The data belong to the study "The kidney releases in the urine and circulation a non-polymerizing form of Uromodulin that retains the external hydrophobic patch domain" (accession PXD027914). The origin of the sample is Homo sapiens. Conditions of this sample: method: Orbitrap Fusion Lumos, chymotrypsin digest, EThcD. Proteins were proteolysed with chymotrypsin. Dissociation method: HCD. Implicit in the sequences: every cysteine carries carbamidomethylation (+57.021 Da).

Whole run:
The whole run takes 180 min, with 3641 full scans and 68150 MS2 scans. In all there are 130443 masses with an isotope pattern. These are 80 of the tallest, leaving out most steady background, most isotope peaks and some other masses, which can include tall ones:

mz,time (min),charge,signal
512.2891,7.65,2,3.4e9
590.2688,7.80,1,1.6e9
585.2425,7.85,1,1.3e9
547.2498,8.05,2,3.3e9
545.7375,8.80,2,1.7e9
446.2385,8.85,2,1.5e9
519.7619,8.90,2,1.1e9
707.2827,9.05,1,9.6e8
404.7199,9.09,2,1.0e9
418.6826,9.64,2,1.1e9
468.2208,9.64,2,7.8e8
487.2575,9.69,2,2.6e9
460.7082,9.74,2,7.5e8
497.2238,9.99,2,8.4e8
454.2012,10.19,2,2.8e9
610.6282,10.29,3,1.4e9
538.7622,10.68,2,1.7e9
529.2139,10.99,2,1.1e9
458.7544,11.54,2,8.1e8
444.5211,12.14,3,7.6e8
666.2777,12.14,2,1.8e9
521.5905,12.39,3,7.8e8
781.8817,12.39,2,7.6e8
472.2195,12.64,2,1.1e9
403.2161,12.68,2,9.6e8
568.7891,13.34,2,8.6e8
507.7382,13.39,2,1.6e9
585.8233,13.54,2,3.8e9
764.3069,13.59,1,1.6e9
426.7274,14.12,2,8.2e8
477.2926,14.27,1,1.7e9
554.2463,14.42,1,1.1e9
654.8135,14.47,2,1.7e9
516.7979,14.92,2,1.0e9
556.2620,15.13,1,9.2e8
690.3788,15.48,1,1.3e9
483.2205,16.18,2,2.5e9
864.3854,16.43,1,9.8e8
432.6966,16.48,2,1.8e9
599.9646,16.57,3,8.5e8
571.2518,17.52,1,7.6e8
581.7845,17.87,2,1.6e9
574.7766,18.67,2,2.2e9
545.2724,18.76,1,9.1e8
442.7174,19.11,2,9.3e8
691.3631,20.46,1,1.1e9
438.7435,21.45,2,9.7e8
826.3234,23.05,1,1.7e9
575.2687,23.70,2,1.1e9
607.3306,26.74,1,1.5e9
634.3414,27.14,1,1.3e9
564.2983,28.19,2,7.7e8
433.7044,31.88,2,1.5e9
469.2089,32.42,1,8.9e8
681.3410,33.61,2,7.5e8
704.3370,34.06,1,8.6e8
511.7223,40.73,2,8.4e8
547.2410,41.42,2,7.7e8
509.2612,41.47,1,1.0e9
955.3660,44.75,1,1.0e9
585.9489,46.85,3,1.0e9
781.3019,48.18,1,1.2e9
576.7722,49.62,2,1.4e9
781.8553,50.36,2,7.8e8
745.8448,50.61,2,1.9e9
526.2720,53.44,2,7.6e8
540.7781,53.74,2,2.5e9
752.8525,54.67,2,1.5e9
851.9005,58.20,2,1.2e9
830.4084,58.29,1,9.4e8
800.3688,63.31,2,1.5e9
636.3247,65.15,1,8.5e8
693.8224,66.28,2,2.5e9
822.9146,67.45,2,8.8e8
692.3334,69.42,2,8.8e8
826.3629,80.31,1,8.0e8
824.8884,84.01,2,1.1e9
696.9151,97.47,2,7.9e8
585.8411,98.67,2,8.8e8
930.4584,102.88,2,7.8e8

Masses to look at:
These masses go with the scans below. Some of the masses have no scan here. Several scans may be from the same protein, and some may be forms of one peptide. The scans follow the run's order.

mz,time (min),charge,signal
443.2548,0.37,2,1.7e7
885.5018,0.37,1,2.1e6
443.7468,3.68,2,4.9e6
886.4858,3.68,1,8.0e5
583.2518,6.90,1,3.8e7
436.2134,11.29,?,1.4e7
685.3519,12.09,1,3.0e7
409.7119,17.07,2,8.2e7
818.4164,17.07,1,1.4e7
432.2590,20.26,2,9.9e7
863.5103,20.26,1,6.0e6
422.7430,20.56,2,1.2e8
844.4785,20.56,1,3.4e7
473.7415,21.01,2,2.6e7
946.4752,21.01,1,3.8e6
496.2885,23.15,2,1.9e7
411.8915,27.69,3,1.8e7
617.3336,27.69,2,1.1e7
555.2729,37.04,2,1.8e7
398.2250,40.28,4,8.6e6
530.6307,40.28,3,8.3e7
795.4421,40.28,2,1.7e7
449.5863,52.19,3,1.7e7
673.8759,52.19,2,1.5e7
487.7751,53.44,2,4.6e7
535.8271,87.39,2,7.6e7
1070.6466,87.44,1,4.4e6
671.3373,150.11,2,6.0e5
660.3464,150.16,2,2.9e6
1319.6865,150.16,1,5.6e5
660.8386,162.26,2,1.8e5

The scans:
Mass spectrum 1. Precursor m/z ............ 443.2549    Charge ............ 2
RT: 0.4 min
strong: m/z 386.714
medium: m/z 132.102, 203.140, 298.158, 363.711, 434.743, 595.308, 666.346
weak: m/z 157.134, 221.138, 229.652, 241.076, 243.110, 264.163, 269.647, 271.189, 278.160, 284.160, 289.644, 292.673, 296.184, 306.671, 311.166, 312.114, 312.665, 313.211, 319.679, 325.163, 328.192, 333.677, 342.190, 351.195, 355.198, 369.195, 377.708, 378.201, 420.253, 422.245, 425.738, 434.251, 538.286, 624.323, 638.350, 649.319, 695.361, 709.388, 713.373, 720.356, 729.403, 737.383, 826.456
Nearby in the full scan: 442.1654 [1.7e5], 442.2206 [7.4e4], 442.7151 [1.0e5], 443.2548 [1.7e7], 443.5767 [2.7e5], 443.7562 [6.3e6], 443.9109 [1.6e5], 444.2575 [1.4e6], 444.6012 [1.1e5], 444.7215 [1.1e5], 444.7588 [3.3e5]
Assignment: RRQNGAAL 98%
Protein: N-acetylmuramoyl-L-alanine amidase (PGLYRP2, Q96PD5)
Peaks accounted for:
434.743  prec-NH3++
666.346  b6-NH3
203.140  y2
132.102  y1
298.158  b5-NH3++
595.308  b5-NH3
737.383  b7-NH3
377.708  b7++
333.677  b6-NH3++
342.190  b6++
369.195  b7-NH3++
434.251  prec-H2O++
278.160  b4++
306.671  b5++
313.211  b2
538.286  b4-NH3
269.647  b4-NH3++
243.110  int(QN)
729.403  y7
296.184  b2-NH3

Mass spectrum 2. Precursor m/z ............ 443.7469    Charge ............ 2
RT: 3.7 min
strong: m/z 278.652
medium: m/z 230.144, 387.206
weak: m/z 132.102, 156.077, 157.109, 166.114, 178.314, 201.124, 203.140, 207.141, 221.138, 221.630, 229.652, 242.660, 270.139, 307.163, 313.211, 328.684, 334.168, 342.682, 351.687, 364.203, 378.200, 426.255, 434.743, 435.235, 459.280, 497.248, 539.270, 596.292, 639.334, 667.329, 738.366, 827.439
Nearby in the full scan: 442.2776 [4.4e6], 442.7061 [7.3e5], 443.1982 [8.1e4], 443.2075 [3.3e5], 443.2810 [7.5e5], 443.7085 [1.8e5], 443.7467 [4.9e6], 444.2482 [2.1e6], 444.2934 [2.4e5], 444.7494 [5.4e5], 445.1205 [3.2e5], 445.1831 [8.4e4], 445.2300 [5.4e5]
Compared with scan 1, this peptide measures about 0.98 Da heavier. Shared peaks include that scan's b2, y1 and y2. Shifted by that mass, divided by the ion's charge: that scan's b4++ to 278.652, b5++ to 307.163, b6++ to 342.682, b7++ to 378.200.
Assignment: RRQN[Deamidated]GAAL 98%
Protein: N-acetylmuramoyl-L-alanine amidase (PGLYRP2, Q96PD5)
Peaks accounted for:
278.652  b4++
667.329  b6-NH3
435.235  prec-NH3++
270.139  b4-NH3++
132.102  y1
738.366  b7-NH3
203.140  y2
378.200  b7++
307.163  b5++
342.682  b6++
596.292  b5-NH3
313.211  b2
539.270  b4-NH3
434.743  prec-H2O++
334.168  b6-NH3++

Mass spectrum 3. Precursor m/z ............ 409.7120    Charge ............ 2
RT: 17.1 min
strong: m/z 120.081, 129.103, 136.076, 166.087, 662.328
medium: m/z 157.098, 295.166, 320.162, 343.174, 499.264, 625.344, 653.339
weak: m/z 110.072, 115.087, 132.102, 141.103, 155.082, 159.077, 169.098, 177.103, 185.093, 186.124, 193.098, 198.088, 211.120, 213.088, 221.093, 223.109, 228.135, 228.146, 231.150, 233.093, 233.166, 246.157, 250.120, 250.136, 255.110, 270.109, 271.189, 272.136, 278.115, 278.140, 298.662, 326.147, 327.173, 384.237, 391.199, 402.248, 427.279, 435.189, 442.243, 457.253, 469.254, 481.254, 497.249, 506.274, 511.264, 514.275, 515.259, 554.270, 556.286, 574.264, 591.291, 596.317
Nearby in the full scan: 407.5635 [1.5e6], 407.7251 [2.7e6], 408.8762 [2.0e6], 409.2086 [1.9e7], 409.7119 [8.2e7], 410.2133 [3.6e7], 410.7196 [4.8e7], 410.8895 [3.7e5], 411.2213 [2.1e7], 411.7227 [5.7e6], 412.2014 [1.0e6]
Assignment: GVARDPGF 99%
Protein: N-acetylmuramoyl-L-alanine amidase (PGLYRP2, Q96PD5)
Peaks accounted for:
129.103  a2
662.328  y6
120.081  immonium F
166.087  y1
653.339  b7
343.174  int(ARD)
499.264  b5
157.098  b2
320.162  y3
625.344  a7
591.291  y5
384.237  b4
228.146  int(AR)
155.082  int(PG)
223.109  y2
596.317  b6
435.189  y4
272.136  int(RD)
213.088  int(DP)
270.109  int(DPG)
298.662  b6++
481.254  b5-H2O
228.135  b3
250.136  b5++
327.173  b7++
185.093  int(DP-CO)
442.243  int(VARD)
574.264  y5-NH3

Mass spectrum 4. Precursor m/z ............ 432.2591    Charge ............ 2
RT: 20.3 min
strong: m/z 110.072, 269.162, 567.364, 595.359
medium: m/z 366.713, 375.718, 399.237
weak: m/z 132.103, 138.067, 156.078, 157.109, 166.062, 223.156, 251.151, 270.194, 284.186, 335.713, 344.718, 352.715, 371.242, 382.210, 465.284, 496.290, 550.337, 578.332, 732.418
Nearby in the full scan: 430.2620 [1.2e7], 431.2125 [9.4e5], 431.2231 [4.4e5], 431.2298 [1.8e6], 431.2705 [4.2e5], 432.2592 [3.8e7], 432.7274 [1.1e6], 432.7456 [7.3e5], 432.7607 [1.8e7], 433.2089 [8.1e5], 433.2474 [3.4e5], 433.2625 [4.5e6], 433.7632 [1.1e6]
Assignment: RLEPVHL 99%
Protein: N-acetylmuramoyl-L-alanine amidase (PGLYRP2, Q96PD5)
Peaks accounted for:
110.072  immonium H
595.359  b5
567.364  a5
269.162  y2
399.237  b3
366.713  b6++
251.151  y2-H2O
496.290  b4
578.332  b5-NH3
732.418  b6
270.194  b2
382.210  b3-NH3
371.242  a3
465.284  y4
132.103  y1

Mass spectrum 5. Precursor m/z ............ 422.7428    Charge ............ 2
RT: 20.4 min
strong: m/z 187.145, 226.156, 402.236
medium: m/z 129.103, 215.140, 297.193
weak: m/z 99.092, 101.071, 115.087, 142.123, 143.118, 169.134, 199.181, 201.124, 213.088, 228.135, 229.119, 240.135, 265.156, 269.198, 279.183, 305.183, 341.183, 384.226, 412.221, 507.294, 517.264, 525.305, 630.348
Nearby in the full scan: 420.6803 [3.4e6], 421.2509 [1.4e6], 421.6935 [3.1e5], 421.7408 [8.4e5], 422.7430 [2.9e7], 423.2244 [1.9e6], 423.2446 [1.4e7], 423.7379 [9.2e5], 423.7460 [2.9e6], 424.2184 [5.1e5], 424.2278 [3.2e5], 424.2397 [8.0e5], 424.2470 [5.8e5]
Assignment: TLLDPKAS 90% / LTLDPASK 5%
More than one sequence is compatible with the scan.
Protein: N-acetylmuramoyl-L-alanine amidase (PGLYRP2, Q96PD5)
Peaks accounted for (best match):
187.145  a2
402.236  y4
226.156  int(PK)
215.140  b2
297.193  int(PKA)
630.348  y6
305.183  y3
517.264  y5
341.183  int(DPK)
384.226  y4-H2O
412.221  int(DPKA)
229.119  int(LD)
201.124  int(LD-CO)
213.088  int(DP)

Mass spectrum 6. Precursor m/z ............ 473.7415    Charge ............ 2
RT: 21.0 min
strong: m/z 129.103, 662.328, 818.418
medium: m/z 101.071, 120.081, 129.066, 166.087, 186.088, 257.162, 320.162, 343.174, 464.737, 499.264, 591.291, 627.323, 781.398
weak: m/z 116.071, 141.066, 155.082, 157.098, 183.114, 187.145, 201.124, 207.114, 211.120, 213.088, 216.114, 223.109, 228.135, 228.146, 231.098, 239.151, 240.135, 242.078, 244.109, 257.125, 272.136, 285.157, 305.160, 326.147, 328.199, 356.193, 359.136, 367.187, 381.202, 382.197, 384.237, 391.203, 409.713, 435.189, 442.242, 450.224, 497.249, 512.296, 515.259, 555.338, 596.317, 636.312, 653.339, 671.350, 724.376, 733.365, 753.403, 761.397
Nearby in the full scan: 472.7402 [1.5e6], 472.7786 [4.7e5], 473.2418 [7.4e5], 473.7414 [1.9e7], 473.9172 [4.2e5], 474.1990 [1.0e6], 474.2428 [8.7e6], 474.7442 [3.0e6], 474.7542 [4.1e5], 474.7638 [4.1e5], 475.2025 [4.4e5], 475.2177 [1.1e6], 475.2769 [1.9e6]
Against scan 3, this peptide measures about 128.06 Da heavier. The peaks in common include that scan's y1, y2, y3, y4, y5 and y6. Moved by the same mass: that scan's b2 to 285.157 (b4 here), b3 to 356.193 (b5 here), b4 to 512.296 (b6 here), b5 to 627.323 (b7 here), b6 to 724.376 (b8 here).
Assignment: GAGVARDPGF 99%
Protein: N-acetylmuramoyl-L-alanine amidase (PGLYRP2, Q96PD5)
Peaks accounted for:
662.328  y6
818.418  y8
129.103  int(GV-CO)
257.162  a4
186.088  b3
101.071  a2
129.066  b2
166.087  y1
120.081  immonium F
320.162  y3
591.291  y5
464.737  prec-H2O++
627.323  b7
343.174  int(ARD)
781.398  b9
761.397  y7
157.098  int(GV)
285.157  b4
223.109  y2
155.082  int(PG)
435.189  y4
381.202  y7++
512.296  b6
724.376  b8
328.199  a5
213.088  int(DP)
753.403  a9
228.146  int(AR)
382.197  b9-H2O++
384.237  int(GVAR)
391.203  b9++
409.713  y8++
442.242  int(VARD)
356.193  b5
272.136  int(RD)
305.160  b7-H2O++
228.135  int(AGV)

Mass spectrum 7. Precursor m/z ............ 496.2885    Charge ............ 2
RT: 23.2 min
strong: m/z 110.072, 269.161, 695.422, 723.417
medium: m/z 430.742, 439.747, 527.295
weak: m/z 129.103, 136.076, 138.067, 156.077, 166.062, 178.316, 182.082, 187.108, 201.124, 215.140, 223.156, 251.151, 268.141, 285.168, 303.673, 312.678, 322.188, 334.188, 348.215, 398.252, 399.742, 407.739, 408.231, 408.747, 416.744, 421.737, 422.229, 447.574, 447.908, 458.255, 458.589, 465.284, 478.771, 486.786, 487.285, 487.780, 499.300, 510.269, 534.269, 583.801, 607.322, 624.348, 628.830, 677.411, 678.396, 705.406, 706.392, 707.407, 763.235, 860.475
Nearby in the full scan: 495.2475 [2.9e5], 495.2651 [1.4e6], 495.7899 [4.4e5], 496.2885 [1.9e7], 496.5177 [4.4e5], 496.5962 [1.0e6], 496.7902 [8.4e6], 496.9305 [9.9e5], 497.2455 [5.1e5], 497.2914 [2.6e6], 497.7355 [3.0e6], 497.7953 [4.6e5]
Compared with scan 4, the neutral mass is about 128.06 Da heavier. Recurring here: that scan's y2 and y4. Shifted by that mass: that scan's b2 to 398.252 (b3 here), b3 to 527.295 (b4 here), b4 to 624.348 (b5 here), b5 to 723.417 (b6 here), b6 to 860.475 (b7 here).
Assignment: QRLEPVHL 99%
Protein: N-acetylmuramoyl-L-alanine amidase (PGLYRP2, Q96PD5)
Peaks accounted for:
723.417  b6
110.072  immonium H
695.422  a6
269.161  y2
430.742  b7++
527.295  b4
487.285  prec-H2O++
251.151  y2-H2O
312.678  b5++
465.284  y4
487.780  prec-NH3++
705.406  b6-H2O
624.348  b5
706.392  b6-NH3
860.475  b7
499.300  a4
268.141  b2-NH3
510.269  b4-NH3
421.737  b7-H2O++
285.168  b2
334.188  int(PVH)
422.229  b7-NH3++
707.407  y6
303.673  b5-H2O++
398.252  b3
607.322  b5-NH3

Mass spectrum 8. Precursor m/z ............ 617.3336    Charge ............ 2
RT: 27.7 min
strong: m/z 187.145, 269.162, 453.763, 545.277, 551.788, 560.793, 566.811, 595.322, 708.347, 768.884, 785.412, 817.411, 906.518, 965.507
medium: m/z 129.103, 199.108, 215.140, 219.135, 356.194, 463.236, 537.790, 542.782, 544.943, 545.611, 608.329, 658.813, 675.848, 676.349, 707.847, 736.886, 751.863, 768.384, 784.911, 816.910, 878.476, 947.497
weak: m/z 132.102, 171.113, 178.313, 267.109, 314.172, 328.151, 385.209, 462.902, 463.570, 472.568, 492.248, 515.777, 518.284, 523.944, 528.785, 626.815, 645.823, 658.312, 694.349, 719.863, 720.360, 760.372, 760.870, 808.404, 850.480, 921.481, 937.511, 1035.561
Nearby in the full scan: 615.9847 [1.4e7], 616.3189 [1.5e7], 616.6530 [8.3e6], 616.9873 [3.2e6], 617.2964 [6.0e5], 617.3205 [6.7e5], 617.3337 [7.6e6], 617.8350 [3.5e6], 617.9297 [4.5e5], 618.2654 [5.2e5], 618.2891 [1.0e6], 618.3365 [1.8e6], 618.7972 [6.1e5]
Assignment: TPEPRPSLSHL 99%
Protein: N-acetylmuramoyl-L-alanine amidase (PGLYRP2, Q96PD5)
Peaks accounted for:
965.507  b9
551.788  b10++
906.518  y8
453.763  y8++
269.162  y2
566.811  y10++
608.329  prec-H2O++
542.782  b10-H2O++
947.497  b9-H2O
878.476  b8
356.194  y3
199.108  b2
385.209  int(PSLS)
1035.561  y9
132.102  y1
328.151  b3
171.113  a2
518.284  y9++
850.480  a8
937.511  a9

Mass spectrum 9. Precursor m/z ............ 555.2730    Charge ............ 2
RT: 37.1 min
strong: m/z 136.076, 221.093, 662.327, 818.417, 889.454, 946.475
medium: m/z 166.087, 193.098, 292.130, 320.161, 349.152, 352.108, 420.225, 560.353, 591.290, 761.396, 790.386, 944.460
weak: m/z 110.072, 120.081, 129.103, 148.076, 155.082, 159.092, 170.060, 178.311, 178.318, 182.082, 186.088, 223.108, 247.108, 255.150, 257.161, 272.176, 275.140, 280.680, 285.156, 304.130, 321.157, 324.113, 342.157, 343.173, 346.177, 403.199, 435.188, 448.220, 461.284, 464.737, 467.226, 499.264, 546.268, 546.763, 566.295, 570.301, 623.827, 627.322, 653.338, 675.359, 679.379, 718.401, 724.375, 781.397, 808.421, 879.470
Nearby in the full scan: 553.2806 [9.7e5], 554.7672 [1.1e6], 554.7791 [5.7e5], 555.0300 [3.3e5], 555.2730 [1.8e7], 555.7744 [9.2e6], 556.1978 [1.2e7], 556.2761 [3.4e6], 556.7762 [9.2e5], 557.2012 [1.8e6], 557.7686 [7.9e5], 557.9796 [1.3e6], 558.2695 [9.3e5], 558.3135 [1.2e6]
Relative to scan 6, the neutral mass is about 163.06 Da heavier. Shared peaks include that scan's y1, y2, y3, y4, y5, y6, y7 and y8. Shifted by that mass: scan 6's b2 to 292.130 (b3 here), b3 to 349.152 (b4 here), b4 to 448.220 (b5 here), b6 to 675.359 (b7 here), b7 to 790.386 (b8 here).
Assignment: YGAGVARDPGF 99%
Protein: N-acetylmuramoyl-L-alanine amidase (PGLYRP2, Q96PD5)
Peaks accounted for:
662.327  y6
818.417  y8
136.076  immonium Y
946.475  y10
221.093  b2
889.454  y9
761.396  y7
790.386  b8
320.161  y3
420.225  a5
292.130  b3
193.098  a2
591.290  y5
166.087  y1
349.152  b4
944.460  b10
546.268  prec-H2O++
120.081  immonium F
285.156  int(GAGV)
343.173  int(ARD)
546.763  prec-NH3++
321.157  a4
448.220  b5
148.076  y1-H2O
155.082  int(PG)
223.108  y2
464.737  y10-H2O++
675.359  b7
186.088  int(GAG)
435.188  y4

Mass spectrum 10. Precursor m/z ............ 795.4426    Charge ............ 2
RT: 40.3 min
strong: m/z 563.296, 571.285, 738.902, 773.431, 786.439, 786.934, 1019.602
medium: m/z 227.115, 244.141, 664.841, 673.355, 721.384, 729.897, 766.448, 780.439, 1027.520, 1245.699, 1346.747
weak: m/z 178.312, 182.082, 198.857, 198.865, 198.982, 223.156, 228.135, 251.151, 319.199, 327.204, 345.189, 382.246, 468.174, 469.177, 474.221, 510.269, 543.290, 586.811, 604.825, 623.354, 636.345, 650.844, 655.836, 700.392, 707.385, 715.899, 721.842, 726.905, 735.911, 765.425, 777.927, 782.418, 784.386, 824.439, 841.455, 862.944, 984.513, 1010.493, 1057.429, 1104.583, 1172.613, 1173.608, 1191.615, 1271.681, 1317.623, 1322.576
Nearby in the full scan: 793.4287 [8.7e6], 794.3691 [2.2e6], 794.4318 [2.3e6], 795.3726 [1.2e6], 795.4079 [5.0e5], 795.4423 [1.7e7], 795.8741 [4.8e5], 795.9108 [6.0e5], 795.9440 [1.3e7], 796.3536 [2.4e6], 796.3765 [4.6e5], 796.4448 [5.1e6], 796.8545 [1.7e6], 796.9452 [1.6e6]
Assignment: SRTPEPRPSLSHLL 99%
Protein: N-acetylmuramoyl-L-alanine amidase (PGLYRP2, Q96PD5)
Peaks accounted for:
1019.602  y9
786.934  prec-NH3++
571.285  b5
786.439  prec-H2O++
1245.699  y11
729.897  b13++
1346.747  y12
721.384  b13-NH3++
664.841  b12-NH3++
673.355  b12++
227.115  b2-NH3
244.141  b2
766.448  y7
345.189  b3
1191.615  b11-NH3
824.439  b7
251.151  int(HL)
543.290  a5
223.156  int(HL-CO)
1104.583  b10-NH3
382.246  y3
604.825  b11++
623.354  y11++

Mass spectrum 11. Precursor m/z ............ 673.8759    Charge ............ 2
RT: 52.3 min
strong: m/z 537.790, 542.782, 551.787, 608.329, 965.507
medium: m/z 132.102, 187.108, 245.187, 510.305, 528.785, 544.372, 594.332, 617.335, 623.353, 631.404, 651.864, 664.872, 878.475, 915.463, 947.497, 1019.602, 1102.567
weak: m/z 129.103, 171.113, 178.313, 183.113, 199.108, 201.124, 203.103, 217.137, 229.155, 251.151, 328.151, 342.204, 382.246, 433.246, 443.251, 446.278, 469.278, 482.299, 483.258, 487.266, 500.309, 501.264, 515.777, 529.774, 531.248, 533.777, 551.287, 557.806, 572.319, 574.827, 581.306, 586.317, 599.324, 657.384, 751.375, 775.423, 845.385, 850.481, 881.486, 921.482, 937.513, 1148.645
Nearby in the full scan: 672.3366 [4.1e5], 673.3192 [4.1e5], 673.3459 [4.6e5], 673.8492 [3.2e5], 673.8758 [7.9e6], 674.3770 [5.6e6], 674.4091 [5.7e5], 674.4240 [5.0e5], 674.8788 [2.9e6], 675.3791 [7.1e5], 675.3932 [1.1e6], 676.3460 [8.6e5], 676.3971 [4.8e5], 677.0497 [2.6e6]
Relative to scan 8, the neutral mass is about 113.08 Da heavier. The peaks in common include scan 8's b2, b3, b8, b9, b10++ and y1. Moved by the same mass, divided by the ion's charge: scan 8's y2 to 382.246 (y3 here), y3 to 469.278 (y4 here), y8 to 1019.602 (y9 here), y8++ to 510.305 (y9++ here), y9 to 1148.645 (y10 here).
Assignment: TPEPRPSLSHLL 99%
Protein: N-acetylmuramoyl-L-alanine amidase (PGLYRP2, Q96PD5)
Peaks accounted for:
551.787  b10++
608.329  b11++
965.507  b9
542.782  b10-H2O++
1102.567  b10
132.102  y1
947.497  b9-H2O
510.305  y9++
1019.602  y9
664.872  prec-H2O++
245.187  y2
623.353  y11++
878.475  b8
382.246  y3
599.324  b11-H2O++
328.151  b3
199.108  b2
251.151  int(HL)
483.258  b9++
574.827  y10++
1148.645  y10
171.113  a2
183.113  int(SL-H2O)
469.278  y4
201.124  int(SL)
850.481  a8
581.306  b5
937.513  a9

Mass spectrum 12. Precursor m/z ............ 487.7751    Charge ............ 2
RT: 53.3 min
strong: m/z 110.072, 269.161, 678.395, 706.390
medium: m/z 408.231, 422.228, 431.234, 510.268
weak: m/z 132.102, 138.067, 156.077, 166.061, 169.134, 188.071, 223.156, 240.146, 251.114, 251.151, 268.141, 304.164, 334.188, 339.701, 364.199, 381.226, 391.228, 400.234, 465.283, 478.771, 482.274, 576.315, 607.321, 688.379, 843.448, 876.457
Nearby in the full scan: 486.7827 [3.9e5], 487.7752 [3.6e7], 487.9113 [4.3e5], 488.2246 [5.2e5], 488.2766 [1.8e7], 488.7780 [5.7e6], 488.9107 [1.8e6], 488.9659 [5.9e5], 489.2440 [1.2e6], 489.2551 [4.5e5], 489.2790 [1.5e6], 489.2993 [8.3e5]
Relative to scan 7, this peptide measures about 17.03 Da lighter. Recurring here: that scan's y2 and y4. Shifted by that mass, divided by the ion's charge: scan 7's b2 to 268.141, b3 to 381.226, b4 to 510.268, b5 to 607.321, b5++ to 304.164.
Assignment: [Gln->pyro-Glu]-QRLEPVHL 99%
Protein: N-acetylmuramoyl-L-alanine amidase (PGLYRP2, Q96PD5)
Peaks accounted for:
706.390  b6
110.072  immonium H
678.395  a6
269.161  y2
422.228  b7++
510.268  b4
251.151  y2-H2O
607.321  b5
465.283  y4
268.141  b2
843.448  b7
364.199  b3-NH3
478.771  prec-H2O++
482.274  a4
381.226  b3
132.102  y1
576.315  y5-H2O
304.164  b5++
334.188  int(PVH)
240.146  a2
251.114  b2-NH3
688.379  b6-H2O

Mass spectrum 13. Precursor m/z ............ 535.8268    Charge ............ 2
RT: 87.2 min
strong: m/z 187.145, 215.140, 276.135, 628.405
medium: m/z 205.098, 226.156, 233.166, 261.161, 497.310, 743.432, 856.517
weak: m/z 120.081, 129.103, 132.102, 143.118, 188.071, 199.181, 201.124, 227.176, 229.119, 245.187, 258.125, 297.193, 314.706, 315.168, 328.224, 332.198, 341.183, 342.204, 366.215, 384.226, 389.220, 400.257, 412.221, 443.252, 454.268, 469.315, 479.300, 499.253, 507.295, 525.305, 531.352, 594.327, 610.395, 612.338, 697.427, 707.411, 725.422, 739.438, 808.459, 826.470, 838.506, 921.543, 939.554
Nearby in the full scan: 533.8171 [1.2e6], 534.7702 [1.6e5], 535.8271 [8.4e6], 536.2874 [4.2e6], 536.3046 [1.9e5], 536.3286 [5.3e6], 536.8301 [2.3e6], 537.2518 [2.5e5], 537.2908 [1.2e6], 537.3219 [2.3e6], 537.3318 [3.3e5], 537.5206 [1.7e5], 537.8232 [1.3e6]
Relative to scan 5, this peptide measures about 226.17 Da heavier. The peaks in common include that scan's b2. Moved by the same mass: scan 5's y3 to 531.352 (y5 here), y4 to 628.405 (y6 here), y5 to 743.432 (y7 here), y6 to 856.517 (y8 here).
Assignment: TLLDPKASLL 99%
Protein: N-acetylmuramoyl-L-alanine amidase (PGLYRP2, Q96PD5)
Peaks accounted for:
187.145  a2
628.405  y6
215.140  b2
856.517  y8
497.310  int(PKASL)
226.156  int(PK)
743.432  y7
725.422  y7-H2O
132.102  y1
826.470  b8
297.193  int(PKA)
610.395  y6-H2O
939.554  b9
384.226  int(PKAS)
229.119  int(LD)
443.252  b4
412.221  int(DPKA)
328.224  b3
808.459  b8-H2O
531.352  y5
921.543  b9-H2O
314.706  y6++
201.124  int(SL)
838.506  y8-H2O
245.187  y2
341.183  int(DPK)
342.204  int(LLD)
454.268  int(LDPK)
227.176  y2-H2O
400.257  int(KASL)
739.438  b7

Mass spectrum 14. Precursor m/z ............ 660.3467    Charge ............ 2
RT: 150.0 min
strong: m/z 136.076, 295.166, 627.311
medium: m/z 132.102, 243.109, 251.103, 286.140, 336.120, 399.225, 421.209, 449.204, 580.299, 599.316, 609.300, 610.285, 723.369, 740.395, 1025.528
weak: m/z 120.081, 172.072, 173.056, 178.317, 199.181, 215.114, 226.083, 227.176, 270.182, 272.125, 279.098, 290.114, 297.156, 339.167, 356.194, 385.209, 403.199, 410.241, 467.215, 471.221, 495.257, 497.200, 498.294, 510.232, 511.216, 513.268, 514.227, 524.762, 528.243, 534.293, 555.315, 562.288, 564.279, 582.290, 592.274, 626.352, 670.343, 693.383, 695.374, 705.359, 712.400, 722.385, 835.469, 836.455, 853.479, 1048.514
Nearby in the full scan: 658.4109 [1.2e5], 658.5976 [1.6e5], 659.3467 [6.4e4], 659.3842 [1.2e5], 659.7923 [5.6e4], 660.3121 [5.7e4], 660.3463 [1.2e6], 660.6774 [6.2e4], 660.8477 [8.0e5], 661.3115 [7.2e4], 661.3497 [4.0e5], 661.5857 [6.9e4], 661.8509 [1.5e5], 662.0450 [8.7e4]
Assignment: NGALDGVILGDYL 99%
Protein: N-acetylmuramoyl-L-alanine amidase (PGLYRP2, Q96PD5)
Peaks accounted for:
136.076  immonium Y
295.166  y2
627.311  b7
243.109  b3
740.395  b8
286.140  int(LDG)
610.285  b7-NH3
132.102  y1
449.204  y4-H2O
723.369  b8-NH3
336.120  int(GDY)
609.300  b7-H2O
399.225  int(ILGD)
580.299  y5
1025.528  b11
599.316  a7
251.103  int(DY-CO)
562.288  y5-H2O
172.072  b2
385.209  int(LDGV)
471.221  b5
356.194  b4
722.385  b8-H2O
853.479  b9
693.383  y6
279.098  int(DY)
510.232  b6-H2O
511.216  b6-NH3
712.400  a8
272.125  int(DGV)
528.243  b6
227.176  int(IL)
215.114  a3
836.455  b9-NH3
270.182  int(GVI)
199.181  int(IL-CO)
339.167  b4-NH3
467.215  y4
835.469  b9-H2O
226.083  b3-NH3
173.056  int(DG)

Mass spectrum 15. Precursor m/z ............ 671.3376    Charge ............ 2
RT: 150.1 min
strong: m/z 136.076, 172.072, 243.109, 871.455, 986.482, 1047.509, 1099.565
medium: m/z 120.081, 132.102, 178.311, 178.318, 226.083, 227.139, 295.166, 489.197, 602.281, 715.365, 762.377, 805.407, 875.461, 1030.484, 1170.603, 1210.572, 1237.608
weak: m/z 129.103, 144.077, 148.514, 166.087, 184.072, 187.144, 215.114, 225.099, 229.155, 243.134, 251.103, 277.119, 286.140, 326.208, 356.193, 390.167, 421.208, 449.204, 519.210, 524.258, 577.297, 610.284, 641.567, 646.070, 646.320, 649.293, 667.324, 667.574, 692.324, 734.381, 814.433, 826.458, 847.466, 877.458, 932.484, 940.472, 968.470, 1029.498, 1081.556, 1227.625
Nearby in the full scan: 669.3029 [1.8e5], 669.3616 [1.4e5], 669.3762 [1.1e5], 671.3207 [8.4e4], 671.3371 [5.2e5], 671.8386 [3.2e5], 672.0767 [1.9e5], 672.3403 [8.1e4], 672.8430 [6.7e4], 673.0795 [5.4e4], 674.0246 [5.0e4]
Against scan 14, this peptide measures about 21.98 Da heavier. Shared peaks include that scan's b2, b3, b4, y1 and y2. Moved by the same mass: that scan's b11 to 1047.509, y4 to 489.197, y5 to 602.281, y6 to 715.365.
Assignment: NGALDGVILGDYL, carrying a sodium ion in place of a proton (+21.982 Da) at an undetermined site 90%
Protein: N-acetylmuramoyl-L-alanine amidase (PGLYRP2, Q96PD5)
Peaks accounted for:
1047.509  b11
1099.565  y10
986.482  y9
136.076  immonium Y
243.109  b3
871.455  y8
172.072  b2
489.197  y4
295.166  y2
602.281  y5
1170.603  y11
1030.484  b11-NH3
1210.572  b12
715.365  y6
132.102  y1
226.083  b3-NH3
215.114  a3
1227.625  y12
144.077  a2
968.470  y9-H2O
286.140  int(LDG)
814.433  y7
356.193  b4
610.284  b7-NH3
1029.498  b11-H2O
225.099  b3-H2O
421.208  int(ILGD[Cation:Na])
1081.556  y10-H2O

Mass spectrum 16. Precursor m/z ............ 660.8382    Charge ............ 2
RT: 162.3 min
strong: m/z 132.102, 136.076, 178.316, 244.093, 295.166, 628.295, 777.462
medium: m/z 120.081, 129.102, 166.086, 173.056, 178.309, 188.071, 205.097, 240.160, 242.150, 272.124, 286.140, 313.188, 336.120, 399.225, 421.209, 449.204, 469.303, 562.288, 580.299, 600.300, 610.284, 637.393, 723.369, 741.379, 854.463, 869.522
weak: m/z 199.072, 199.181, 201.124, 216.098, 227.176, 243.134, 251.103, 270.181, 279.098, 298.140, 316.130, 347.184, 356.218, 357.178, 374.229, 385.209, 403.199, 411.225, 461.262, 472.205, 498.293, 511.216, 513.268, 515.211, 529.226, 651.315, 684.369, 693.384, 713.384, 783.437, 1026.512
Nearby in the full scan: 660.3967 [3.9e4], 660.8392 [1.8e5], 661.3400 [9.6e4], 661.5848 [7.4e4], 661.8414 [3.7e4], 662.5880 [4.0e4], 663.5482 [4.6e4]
Relative to scan 14, the neutral mass is about 0.98 Da heavier. Shared peaks include that scan's y1, y2, y5 and y6. Moved by the same mass: that scan's b2 to 173.056, b3 to 244.093, b4 to 357.178, b5 to 472.205, b6 to 529.226.
Assignment: N[Deamidated]GALDGVILGDYL 99%
Protein: N-acetylmuramoyl-L-alanine amidase (PGLYRP2, Q96PD5)
Peaks accounted for:
136.076  immonium Y
295.166  y2
628.295  b7
132.102  y1
244.093  b3
741.379  b8
286.140  int(LDG)
449.204  y4-H2O
610.284  b7-H2O
173.056  b2
600.300  a7
580.299  y5
242.150  int(GAL)
399.225  int(ILGD)
562.288  y5-H2O
336.120  int(GDY)
723.369  b8-H2O
854.463  b9
272.124  int(DGV)
357.178  b4
385.209  int(LDGV)
529.226  b6
251.103  int(DY-CO)
472.205  b5
693.384  y6
270.181  int(GVI)
1026.512  b11
227.176  int(IL)
199.181  int(IL-CO)
216.098  a3
511.216  b6-H2O
713.384  a8
279.098  int(DY)

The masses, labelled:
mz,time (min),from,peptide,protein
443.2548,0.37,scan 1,RRQNGAAL,PGLYRP2
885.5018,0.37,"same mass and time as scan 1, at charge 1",RRQNGAAL,PGLYRP2
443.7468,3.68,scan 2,RRQN[Deamidated]GAAL,PGLYRP2
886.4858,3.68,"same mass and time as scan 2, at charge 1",RRQN[Deamidated]GAAL,PGLYRP2
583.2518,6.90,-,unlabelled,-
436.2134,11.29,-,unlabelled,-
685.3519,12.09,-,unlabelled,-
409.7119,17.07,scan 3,GVARDPGF,PGLYRP2
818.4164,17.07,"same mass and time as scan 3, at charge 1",GVARDPGF,PGLYRP2
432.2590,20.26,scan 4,RLEPVHL,PGLYRP2
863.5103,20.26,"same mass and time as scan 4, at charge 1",RLEPVHL,PGLYRP2
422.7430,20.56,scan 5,TLLDPKAS,PGLYRP2
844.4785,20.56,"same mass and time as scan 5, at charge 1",TLLDPKAS,PGLYRP2
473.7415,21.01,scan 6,GAGVARDPGF,PGLYRP2
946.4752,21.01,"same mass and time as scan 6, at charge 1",GAGVARDPGF,PGLYRP2
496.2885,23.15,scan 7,QRLEPVHL,PGLYRP2
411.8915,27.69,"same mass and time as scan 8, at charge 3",TPEPRPSLSHL,PGLYRP2
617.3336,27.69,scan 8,TPEPRPSLSHL,PGLYRP2
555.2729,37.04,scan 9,YGAGVARDPGF,PGLYRP2
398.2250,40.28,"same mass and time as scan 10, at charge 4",SRTPEPRPSLSHLL,PGLYRP2
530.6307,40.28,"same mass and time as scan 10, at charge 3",SRTPEPRPSLSHLL,PGLYRP2
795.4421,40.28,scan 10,SRTPEPRPSLSHLL,PGLYRP2
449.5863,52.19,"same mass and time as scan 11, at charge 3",TPEPRPSLSHLL,PGLYRP2
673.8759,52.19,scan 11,TPEPRPSLSHLL,PGLYRP2
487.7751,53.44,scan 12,[Gln->pyro-Glu]-QRLEPVHL,PGLYRP2
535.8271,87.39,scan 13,TLLDPKASLL,PGLYRP2
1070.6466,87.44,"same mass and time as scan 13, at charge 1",TLLDPKASLL,PGLYRP2
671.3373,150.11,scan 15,NGALDGVILGDYL with a sodium ion in place of a proton (+21.982 Da) (unlocalised),PGLYRP2
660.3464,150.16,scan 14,NGALDGVILGDYL,PGLYRP2
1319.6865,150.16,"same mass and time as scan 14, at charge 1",NGALDGVILGDYL,PGLYRP2
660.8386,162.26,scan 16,N[Deamidated]GALDGVILGDYL,PGLYRP2

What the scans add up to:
- Scans 1, 2, 3, 4, 5, 6, 7, 8, 9, 10, 11, 12, 13, 14, 15 and 16: 12 peptides of N-acetylmuramoyl-L-alanine amidase (PGLYRP2, Q96PD5). These scans cover residues 259-268, 274-300, 304-314, 319-326 and 344-351 of its 576 residues.